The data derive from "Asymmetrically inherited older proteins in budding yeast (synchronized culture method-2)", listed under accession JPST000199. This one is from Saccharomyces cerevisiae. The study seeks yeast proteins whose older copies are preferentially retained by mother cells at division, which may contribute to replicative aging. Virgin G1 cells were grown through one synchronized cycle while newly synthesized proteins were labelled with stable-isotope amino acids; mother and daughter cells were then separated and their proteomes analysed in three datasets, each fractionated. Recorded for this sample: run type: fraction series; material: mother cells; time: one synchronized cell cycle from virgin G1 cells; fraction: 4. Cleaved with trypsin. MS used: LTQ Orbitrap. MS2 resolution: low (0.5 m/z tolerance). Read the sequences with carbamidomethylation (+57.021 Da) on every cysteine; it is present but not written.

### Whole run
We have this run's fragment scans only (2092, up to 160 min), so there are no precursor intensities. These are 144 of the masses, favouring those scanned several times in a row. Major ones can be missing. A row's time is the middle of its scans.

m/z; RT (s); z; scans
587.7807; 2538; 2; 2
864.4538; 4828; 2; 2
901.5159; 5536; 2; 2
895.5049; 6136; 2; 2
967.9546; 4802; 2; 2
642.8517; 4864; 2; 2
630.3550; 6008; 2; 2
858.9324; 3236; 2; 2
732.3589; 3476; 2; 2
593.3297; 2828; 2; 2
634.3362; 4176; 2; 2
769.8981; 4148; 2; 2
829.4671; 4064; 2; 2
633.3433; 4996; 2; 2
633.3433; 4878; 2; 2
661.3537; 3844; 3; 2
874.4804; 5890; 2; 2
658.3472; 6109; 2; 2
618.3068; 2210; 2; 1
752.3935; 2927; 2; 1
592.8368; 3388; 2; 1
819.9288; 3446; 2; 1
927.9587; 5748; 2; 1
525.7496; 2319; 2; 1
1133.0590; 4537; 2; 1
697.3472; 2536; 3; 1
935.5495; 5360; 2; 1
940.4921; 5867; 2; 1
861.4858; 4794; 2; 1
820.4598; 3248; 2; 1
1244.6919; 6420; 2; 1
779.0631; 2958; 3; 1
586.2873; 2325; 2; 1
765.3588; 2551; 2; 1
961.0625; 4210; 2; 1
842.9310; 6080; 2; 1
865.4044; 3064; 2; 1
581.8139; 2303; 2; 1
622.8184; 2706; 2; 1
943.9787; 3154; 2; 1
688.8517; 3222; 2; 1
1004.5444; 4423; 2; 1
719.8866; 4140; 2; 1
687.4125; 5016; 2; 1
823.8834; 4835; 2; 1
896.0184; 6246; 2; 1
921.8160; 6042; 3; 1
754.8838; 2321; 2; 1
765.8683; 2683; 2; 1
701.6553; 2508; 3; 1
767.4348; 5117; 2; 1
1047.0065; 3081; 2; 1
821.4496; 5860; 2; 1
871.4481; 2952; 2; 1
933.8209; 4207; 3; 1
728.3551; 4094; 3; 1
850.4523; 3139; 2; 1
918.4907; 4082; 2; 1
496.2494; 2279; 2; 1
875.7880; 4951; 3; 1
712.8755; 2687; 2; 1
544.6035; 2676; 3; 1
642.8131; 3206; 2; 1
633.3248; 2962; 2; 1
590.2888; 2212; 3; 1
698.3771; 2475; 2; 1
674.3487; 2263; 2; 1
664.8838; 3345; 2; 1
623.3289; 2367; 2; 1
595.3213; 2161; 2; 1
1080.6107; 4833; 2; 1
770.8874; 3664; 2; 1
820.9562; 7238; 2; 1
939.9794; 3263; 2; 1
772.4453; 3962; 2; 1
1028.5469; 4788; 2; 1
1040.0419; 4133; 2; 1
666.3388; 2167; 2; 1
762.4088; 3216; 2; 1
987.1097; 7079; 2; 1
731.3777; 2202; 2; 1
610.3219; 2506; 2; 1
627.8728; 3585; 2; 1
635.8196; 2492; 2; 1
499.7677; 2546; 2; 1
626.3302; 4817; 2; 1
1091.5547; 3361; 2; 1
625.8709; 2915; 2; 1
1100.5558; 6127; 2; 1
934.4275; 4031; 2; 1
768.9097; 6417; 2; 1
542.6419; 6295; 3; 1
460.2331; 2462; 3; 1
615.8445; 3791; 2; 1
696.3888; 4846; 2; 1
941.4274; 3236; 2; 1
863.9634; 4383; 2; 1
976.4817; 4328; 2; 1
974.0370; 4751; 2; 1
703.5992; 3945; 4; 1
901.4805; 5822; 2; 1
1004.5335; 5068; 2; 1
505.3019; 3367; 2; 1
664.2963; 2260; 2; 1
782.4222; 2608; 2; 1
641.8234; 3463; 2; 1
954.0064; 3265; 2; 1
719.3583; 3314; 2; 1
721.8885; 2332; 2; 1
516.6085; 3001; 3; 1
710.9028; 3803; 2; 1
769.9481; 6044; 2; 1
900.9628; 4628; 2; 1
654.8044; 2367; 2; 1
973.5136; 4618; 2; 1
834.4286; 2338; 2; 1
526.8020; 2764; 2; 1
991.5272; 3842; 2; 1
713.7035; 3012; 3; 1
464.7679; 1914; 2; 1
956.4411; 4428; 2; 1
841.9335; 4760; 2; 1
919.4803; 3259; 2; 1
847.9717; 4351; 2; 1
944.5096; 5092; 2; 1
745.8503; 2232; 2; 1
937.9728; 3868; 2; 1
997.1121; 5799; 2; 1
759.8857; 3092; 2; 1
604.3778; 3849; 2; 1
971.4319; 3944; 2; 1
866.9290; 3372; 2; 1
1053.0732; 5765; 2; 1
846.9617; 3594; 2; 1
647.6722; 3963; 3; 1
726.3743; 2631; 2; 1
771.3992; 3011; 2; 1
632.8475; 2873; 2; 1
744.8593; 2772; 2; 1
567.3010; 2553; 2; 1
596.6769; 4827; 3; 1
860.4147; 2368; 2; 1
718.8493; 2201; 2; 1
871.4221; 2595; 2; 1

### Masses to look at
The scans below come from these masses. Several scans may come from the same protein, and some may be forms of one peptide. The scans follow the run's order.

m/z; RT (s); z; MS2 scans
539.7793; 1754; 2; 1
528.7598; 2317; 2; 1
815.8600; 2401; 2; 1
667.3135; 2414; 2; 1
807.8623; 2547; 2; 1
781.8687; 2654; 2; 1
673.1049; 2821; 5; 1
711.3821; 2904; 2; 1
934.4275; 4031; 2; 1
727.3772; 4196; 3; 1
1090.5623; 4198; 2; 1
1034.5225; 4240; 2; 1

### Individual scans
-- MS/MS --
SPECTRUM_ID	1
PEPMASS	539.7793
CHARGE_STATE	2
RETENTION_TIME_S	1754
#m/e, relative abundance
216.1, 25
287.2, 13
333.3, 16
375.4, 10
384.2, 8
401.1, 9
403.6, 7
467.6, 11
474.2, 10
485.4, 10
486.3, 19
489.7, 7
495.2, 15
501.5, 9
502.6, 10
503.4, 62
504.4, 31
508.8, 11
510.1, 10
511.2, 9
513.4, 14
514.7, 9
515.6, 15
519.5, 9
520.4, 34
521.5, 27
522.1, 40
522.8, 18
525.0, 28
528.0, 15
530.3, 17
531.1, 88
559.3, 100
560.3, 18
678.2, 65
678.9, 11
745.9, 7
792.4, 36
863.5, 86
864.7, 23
Best hit: TNANLPEGEK[Label:13C(6)]
Match probability: 99%
Source protein: Threonine synthase (THR4, P16120)
Fragment ions:
* 792.4 = y7
* 863.5 = y8
* 489.7 = y9²⁺
* 216.1 = b2
* 287.2 = b3
* 401.1 = b4
* 384.2 = b4-NH3
* 486.3 = a5
* 531.1 = precursor-H2O²⁺
* 864.7 = y8+i

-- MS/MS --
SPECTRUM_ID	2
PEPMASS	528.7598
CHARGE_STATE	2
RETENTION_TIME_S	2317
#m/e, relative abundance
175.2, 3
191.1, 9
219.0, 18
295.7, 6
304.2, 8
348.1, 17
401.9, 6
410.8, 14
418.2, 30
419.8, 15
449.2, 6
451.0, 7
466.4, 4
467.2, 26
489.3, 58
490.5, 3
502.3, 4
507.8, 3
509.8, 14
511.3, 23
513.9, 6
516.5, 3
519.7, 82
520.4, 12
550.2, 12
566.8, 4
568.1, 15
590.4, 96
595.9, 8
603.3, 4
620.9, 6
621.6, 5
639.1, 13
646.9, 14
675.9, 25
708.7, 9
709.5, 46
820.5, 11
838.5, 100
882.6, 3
Best hit: unidentified

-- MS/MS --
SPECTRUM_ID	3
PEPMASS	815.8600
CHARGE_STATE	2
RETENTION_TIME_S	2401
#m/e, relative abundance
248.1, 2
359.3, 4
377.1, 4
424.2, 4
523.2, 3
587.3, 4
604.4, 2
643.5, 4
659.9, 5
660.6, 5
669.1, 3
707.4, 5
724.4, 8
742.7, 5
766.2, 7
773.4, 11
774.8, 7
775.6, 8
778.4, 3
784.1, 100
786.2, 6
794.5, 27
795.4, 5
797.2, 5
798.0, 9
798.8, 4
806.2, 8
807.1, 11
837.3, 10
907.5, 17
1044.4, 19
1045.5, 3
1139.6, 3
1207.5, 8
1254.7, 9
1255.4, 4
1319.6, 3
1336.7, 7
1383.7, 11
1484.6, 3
Best hit: FM[Oxidation]EYHISNTDETK
Match probability: 99%
Source protein: Fatty acid synthase subunit alpha (FAS2, P19097)
Fragment ions:
* 248.1 = y2
* 377.1 = y3
* 707.4 = y6
* 794.5 = y7
* 907.5 = y8
* 1044.4 = y9
* 1207.5 = y10
* 604.4 = y10²⁺
* 1336.7 = y11
* 669.1 = y11²⁺
* 424.2 = b3
* 587.3 = b4
* 724.4 = b5
* 837.3 = b6
* 1139.6 = b9
* 1254.7 = b10
* 1383.7 = b11
* 1484.6 = b12
* 359.3 = y3-H2O
* 1319.6 = y11-NH3
* 659.9 = y11-H2O²⁺
* 807.1 = precursor-H2O²⁺
* 795.4 = y7+i
* 1045.5 = y9+i

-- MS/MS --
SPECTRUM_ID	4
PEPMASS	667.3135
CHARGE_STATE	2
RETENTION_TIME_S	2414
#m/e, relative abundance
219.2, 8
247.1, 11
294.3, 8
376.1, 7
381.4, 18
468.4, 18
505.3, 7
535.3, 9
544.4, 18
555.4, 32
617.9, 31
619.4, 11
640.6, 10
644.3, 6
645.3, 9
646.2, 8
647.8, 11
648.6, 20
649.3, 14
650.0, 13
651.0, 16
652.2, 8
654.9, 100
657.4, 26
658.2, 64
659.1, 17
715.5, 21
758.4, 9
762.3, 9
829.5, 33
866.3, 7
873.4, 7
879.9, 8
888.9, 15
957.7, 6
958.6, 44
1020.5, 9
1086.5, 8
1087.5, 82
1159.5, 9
Best hit: VFEENCSSSLR[Label:13C(6)]
Match probability: 99%
Source protein: Calcium-transporting ATPase 2 (PMC1, P38929)
Fragment ions:
* 294.3 = y2
* 381.4 = y3
* 468.4 = y4
* 555.4 = y5
* 715.5 = y6
* 829.5 = y7
* 958.6 = y8
* 1087.5 = y9
* 544.4 = y9²⁺
* 617.9 = y10²⁺
* 505.3 = b4
* 619.4 = b5
* 866.3 = b7
* 219.2 = a2
* 658.2 = precursor-H2O²⁺

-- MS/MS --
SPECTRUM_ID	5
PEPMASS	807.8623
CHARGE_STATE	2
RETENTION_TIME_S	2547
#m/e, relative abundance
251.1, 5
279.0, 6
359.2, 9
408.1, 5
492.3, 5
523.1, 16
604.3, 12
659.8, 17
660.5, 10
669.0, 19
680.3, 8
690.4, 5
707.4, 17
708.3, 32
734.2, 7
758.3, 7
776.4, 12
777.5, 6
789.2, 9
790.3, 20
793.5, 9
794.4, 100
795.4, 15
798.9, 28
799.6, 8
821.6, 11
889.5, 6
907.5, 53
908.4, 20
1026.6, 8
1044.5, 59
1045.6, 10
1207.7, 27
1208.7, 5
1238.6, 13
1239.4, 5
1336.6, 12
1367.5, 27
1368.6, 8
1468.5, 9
Compared with scan 3, the neutral mass is about 16.00 Da lighter. The peaks in common include that scan's y6, y7, y8, y9, y10, y10²⁺, y11 and y11²⁺. Shifted by that mass: that scan's b3 to 408.1, b5 to 708.3, b10 to 1238.6, b11 to 1367.5.
Best hit: FMEYHISNTDETK
Match probability: 99%
Source protein: Fatty acid synthase subunit alpha (FAS2, P19097)
Fragment ions:
* 492.3 = y4
* 707.4 = y6
* 794.4 = y7
* 907.5 = y8
* 1044.5 = y9
* 523.1 = y9²⁺
* 1207.7 = y10
* 604.3 = y10²⁺
* 1336.6 = y11
* 669.0 = y11²⁺
* 734.2 = y12²⁺
* 279.0 = b2
* 408.1 = b3
* 708.3 = b5
* 908.4 = b7
* 1238.6 = b10
* 1367.5 = b11
* 359.2 = y3-H2O
* 776.4 = y7-H2O
* 889.5 = y8-H2O
* 1026.6 = y9-H2O
* 659.8 = y11-H2O²⁺
* 251.1 = a2
* 680.3 = a5
* 793.5 = a6
* 798.9 = precursor-H2O²⁺
* 799.6 = precursor-NH3²⁺
* 795.4 = y7+i
* 1045.6 = y9+i
* 1208.7 = y10+i
* 1239.4 = b10+i
* 1368.6 = b11+i

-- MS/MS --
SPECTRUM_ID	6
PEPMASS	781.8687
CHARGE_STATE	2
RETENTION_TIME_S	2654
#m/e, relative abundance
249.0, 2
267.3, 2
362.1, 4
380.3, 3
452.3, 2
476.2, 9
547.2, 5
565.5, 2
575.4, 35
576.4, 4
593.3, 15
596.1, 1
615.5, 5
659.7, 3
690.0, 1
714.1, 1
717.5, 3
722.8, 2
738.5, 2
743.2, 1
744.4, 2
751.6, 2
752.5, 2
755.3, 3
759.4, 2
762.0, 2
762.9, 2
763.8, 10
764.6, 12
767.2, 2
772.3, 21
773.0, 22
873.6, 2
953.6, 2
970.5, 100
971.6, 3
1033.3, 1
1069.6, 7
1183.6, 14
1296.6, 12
Best hit: EHINVPEEYYNR
Match probability: 99%
Source protein: Protein ECM25 (ECM25, P32525)
Fragment ions:
* 452.3 = y3
* 615.5 = y4
* 744.4 = y5
* 970.5 = y7
* 1069.6 = y8
* 1183.6 = y9
* 1296.6 = y10
* 717.5 = y11²⁺
* 380.3 = b3
* 593.3 = b5
* 249.0 = b2-H2O
* 476.2 = b4-H2O
* 575.4 = b5-H2O
* 565.5 = a5
* 773.0 = precursor-H2O²⁺
* 971.6 = y7+i

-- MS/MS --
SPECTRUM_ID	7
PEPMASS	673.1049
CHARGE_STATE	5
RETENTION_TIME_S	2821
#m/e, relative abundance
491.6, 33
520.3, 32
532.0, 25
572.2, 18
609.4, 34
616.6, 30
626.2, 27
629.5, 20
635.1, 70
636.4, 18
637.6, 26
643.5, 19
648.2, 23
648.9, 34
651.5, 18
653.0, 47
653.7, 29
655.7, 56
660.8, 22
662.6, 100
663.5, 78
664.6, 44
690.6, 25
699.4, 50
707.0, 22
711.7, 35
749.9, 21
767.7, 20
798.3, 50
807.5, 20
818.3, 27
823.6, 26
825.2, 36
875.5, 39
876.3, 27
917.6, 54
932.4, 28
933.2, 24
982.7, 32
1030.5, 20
Best hit: HSFQEHQSVTSETNTDEHIKDIYDDTER
Match probability: 90%
Source protein: rRNA-processing protein EBP2 (EBP2, P36049)
Fragment ions:
* 520.3 = y4
* 798.3 = y6
* 767.7 = y12²⁺
* 875.5 = y14²⁺
* 932.4 = y15²⁺
* 655.7 = y16³⁺
* 823.6 = y21³⁺
* 749.9 = b13²⁺
* 572.2 = b15³⁺
* 635.1 = y5 or b11²⁺
* 699.4 = b12²⁺ or b18³⁺

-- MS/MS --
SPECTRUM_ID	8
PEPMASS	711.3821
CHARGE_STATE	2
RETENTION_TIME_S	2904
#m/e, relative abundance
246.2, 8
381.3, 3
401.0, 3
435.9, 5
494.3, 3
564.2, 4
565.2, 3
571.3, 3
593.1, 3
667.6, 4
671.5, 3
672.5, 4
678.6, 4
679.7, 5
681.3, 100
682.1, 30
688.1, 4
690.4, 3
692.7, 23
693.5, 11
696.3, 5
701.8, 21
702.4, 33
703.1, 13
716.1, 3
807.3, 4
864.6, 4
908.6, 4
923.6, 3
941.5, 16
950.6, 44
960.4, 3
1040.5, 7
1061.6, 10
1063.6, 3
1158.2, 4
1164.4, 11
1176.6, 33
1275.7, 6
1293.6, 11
Best hit: KETLPLTYDDVK
Match probability: 99%
Source protein: rRNA biogenesis protein RRP5 (RRP5, Q05022)
Fragment ions:
* 246.2 = y2
* 950.6 = y8
* 1063.6 = y9
* 1293.6 = y11
* 1061.6 = b9
* 1176.6 = b10
* 702.4 = precursor-H2O²⁺

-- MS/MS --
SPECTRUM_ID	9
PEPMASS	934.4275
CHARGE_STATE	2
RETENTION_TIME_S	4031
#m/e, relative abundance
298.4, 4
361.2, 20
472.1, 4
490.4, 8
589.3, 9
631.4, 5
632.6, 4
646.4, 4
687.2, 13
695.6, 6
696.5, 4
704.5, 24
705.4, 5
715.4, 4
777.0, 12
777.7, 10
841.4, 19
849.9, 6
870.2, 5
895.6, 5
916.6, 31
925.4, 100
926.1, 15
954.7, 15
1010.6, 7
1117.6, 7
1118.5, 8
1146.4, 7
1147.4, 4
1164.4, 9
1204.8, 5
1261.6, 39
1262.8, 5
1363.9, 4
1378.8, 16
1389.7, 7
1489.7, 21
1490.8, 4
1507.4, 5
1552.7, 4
Best hit: EWYQGSYIHDVEWR
Match probability: 99%
Source protein: Actin-related protein 2/3 complex subunit 1 (ARC40, P38328)
Fragment ions:
* 361.2 = y2
* 490.4 = y3
* 704.5 = y5
* 841.4 = y6
* 954.7 = y7
* 1117.6 = y8
* 1204.8 = y9
* 1261.6 = y10
* 1389.7 = y11
* 695.6 = y11²⁺
* 1552.7 = y12
* 777.0 = y12²⁺
* 870.2 = y13²⁺
* 1164.4 = b9
* 1378.8 = b11
* 298.4 = b2-H2O
* 646.4 = b5-H2O
* 1010.6 = b8-NH3
* 1146.4 = b9-H2O
* 1489.7 = b12-H2O
* 589.3 = y4 or b4-H2O
* 687.2 = y5-NH3 or y11-NH3²⁺
* 925.4 = precursor-H2O²⁺
* 705.4 = y5+i
* 1262.8 = y10+i

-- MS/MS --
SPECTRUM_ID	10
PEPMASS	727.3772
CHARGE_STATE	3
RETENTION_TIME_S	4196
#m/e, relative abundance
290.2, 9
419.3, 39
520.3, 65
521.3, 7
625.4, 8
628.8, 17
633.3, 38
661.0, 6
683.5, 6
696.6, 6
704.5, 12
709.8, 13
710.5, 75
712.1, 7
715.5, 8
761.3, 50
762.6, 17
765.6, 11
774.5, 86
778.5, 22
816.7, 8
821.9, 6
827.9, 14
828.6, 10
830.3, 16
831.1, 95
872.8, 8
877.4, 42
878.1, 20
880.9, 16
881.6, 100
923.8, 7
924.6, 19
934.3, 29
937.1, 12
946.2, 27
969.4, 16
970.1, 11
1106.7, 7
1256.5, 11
Best hit: GGQAIVVHPDYLYGAITEDR[Label:13C(6)]
Match probability: 90%
Source protein: Fatty acid synthase subunit alpha (FAS2, P19097)
Fragment ions:
* 709.8 = y12²⁺
* 778.5 = y13²⁺
* 877.4 = y15²⁺
* 969.4 = y17²⁺
* 625.4 = b7
* 683.5 = y18-H2O³⁺
* 827.9 = y14²⁺ or b16²⁺
* 934.3 = y16²⁺ or b18-H2O²⁺

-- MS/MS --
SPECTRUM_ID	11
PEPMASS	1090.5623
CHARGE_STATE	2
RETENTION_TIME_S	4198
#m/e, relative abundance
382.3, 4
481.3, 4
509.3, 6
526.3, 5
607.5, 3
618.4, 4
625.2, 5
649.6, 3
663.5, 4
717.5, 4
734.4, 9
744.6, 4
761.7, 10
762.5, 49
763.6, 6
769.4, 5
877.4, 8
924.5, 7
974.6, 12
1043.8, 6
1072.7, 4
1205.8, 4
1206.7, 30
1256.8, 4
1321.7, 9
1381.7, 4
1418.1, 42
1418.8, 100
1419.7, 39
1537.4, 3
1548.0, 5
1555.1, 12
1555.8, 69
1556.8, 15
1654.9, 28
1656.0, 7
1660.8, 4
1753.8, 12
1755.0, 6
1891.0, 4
Best hit: GGQAIVVHPDYLYGAITEDR[Label:13C(6)]
Match probability: 90%
Source protein: Fatty acid synthase subunit alpha (FAS2, P19097)
Fragment ions:
* 1043.8 = y9
* 1206.7 = y10
* 1321.7 = y11
* 1418.8 = y12
* 1555.8 = y13
* 1753.8 = y15
* 877.4 = y15²⁺
* 762.5 = b8
* 974.6 = b10
* 769.4 = y13-H2O²⁺
* 607.5 = b7-H2O
* 744.6 = b8-H2O
* 734.4 = a8
* 1654.9 = y14 or b16
* 763.6 = b8+i
* 1419.7 = y12+i
* 1556.8 = y13+i

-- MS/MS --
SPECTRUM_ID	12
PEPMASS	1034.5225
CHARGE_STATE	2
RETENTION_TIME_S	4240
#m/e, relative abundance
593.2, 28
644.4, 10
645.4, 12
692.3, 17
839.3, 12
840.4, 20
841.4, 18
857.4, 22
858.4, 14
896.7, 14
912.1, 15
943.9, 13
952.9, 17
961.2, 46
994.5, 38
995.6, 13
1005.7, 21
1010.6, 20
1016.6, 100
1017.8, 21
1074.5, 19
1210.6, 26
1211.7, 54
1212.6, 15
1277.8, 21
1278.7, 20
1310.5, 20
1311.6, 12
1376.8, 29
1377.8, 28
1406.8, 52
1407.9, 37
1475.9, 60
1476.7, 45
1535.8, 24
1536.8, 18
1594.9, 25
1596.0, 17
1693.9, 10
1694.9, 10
Best hit: MNTSVEPVSLGESNLISYK
Match probability: 90%
Source protein: THO complex subunit HPR1 (HPR1, P17629)
Fragment ions:
* 1010.6 = y9
* 1210.6 = y11
* 1406.8 = y13
* 1535.8 = y14
* 912.1 = y17²⁺
* 644.4 = b6-H2O
* 645.4 = b6-NH3
* 840.4 = b8-H2O
* 1407.9 = y13+i
* 1536.8 = y14+i

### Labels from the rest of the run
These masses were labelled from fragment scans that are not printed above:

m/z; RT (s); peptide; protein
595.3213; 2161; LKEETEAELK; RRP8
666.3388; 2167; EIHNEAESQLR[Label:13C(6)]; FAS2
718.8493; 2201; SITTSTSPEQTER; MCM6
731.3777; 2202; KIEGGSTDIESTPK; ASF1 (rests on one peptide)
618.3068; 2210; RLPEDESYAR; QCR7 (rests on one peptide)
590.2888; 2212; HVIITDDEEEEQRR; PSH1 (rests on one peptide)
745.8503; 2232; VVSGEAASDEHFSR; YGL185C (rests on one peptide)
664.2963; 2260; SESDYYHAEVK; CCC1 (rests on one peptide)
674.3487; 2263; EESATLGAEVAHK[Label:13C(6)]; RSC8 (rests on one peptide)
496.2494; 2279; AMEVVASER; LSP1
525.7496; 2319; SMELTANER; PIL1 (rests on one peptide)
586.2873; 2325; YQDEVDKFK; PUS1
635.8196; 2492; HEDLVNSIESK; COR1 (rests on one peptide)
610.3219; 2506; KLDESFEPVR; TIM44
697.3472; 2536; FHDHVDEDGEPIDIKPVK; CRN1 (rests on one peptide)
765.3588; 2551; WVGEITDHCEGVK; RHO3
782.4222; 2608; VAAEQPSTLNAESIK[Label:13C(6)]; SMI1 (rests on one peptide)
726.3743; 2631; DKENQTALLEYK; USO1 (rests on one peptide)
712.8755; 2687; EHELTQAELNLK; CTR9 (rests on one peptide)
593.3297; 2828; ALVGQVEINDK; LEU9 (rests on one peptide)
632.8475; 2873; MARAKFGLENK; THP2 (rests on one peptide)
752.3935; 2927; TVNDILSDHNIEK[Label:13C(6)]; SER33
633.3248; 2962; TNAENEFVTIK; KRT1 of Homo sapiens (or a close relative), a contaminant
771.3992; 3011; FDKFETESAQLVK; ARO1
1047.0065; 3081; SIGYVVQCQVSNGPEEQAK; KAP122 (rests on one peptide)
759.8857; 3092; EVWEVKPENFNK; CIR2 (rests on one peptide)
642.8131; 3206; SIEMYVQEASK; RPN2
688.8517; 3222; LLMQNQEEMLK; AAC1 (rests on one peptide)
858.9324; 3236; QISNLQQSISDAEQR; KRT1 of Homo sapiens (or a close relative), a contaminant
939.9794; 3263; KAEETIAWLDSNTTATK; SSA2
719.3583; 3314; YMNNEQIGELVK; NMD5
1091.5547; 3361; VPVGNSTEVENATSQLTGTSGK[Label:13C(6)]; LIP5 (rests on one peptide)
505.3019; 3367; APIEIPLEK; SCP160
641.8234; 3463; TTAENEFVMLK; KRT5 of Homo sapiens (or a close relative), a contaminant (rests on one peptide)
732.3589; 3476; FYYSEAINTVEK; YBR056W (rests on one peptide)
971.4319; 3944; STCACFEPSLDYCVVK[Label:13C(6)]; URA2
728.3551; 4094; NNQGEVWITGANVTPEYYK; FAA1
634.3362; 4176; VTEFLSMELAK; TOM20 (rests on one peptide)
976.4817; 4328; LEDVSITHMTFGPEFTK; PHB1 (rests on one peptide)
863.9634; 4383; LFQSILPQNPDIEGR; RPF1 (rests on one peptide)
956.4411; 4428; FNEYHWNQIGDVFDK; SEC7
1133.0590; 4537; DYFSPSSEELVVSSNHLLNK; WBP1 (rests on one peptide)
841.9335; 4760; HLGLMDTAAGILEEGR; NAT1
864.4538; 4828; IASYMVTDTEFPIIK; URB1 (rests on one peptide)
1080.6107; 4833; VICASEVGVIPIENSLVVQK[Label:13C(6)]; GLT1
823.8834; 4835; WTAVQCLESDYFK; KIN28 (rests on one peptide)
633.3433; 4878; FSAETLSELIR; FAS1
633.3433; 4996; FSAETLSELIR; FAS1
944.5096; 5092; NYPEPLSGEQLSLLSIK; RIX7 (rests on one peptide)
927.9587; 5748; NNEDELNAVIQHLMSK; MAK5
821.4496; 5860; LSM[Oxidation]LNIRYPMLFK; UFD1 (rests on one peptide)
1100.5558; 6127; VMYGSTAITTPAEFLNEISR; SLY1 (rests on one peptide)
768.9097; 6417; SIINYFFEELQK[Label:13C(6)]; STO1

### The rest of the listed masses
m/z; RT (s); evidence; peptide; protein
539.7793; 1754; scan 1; TNANLPEGEK[Label:13C(6)]; THR4
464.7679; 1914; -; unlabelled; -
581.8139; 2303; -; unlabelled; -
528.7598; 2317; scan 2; unlabelled; -
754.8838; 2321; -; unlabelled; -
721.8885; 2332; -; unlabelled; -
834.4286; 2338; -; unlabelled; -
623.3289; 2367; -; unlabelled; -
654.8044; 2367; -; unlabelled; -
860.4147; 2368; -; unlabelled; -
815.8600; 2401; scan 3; FM[Oxidation]EYHISNTDETK; FAS2
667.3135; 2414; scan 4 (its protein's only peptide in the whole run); VFEENCSSSLR[Label:13C(6)]; PMC1 (rests on one peptide)
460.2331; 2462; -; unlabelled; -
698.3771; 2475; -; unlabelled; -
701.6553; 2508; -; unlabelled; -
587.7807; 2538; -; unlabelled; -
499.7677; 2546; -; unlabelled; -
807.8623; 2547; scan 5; FMEYHISNTDETK; FAS2
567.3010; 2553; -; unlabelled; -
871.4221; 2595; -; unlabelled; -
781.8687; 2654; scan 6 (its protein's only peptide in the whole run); EHINVPEEYYNR; ECM25 (rests on one peptide)
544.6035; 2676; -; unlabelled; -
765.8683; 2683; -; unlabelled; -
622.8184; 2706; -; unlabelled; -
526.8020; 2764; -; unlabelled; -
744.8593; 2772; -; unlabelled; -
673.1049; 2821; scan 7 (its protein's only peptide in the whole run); HSFQEHQSVTSETNTDEHIKDIYDDTER; EBP2 (rests on one peptide)
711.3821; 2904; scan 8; KETLPLTYDDVK; RRP5
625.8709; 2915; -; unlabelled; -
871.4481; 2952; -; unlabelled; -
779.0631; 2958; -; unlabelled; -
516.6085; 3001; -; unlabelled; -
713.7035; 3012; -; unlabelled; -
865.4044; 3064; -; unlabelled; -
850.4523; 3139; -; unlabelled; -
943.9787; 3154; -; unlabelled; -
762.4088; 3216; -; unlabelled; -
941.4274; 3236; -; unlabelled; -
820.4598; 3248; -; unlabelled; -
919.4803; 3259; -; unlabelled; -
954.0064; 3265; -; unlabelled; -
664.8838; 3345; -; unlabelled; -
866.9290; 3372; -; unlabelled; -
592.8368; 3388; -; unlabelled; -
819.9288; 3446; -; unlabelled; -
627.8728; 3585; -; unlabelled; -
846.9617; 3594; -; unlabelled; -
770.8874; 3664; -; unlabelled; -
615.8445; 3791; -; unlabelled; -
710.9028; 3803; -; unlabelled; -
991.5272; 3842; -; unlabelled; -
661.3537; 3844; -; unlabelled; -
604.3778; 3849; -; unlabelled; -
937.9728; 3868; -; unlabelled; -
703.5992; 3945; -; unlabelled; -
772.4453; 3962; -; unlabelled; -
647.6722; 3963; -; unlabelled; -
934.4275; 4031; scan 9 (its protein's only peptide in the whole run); EWYQGSYIHDVEWR; ARC40 (rests on one peptide)
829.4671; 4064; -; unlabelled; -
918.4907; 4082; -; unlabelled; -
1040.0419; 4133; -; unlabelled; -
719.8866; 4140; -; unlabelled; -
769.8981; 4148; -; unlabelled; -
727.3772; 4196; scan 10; GGQAIVVHPDYLYGAITEDR[Label:13C(6)]; FAS2
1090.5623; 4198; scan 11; GGQAIVVHPDYLYGAITEDR[Label:13C(6)]; FAS2
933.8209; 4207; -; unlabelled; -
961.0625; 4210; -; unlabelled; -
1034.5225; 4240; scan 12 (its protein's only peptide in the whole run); MNTSVEPVSLGESNLISYK; HPR1 (rests on one peptide)
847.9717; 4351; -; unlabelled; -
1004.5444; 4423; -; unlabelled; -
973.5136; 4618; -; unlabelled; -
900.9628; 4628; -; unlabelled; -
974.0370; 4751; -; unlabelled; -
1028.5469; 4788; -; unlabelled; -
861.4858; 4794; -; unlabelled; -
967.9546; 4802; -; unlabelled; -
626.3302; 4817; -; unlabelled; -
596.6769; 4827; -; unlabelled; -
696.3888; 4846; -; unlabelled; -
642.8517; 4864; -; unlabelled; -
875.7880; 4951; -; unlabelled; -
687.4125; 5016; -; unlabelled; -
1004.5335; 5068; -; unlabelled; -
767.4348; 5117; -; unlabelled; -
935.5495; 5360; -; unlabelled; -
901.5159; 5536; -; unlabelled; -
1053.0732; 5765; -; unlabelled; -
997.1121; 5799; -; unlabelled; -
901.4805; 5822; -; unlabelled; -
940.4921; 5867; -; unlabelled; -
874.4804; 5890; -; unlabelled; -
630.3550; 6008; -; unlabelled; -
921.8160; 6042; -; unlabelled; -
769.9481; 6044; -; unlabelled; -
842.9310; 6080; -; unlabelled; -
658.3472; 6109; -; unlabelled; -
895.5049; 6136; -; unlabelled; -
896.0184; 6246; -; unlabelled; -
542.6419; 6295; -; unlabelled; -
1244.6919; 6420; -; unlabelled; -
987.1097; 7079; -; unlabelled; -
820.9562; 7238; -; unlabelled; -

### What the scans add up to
- Scans 3, 5, 10 and 11: 2 peptides of Fatty acid synthase subunit alpha (FAS2, P19097). These scans cover residues 450-462 and 1650-1669 of its 1887 residues.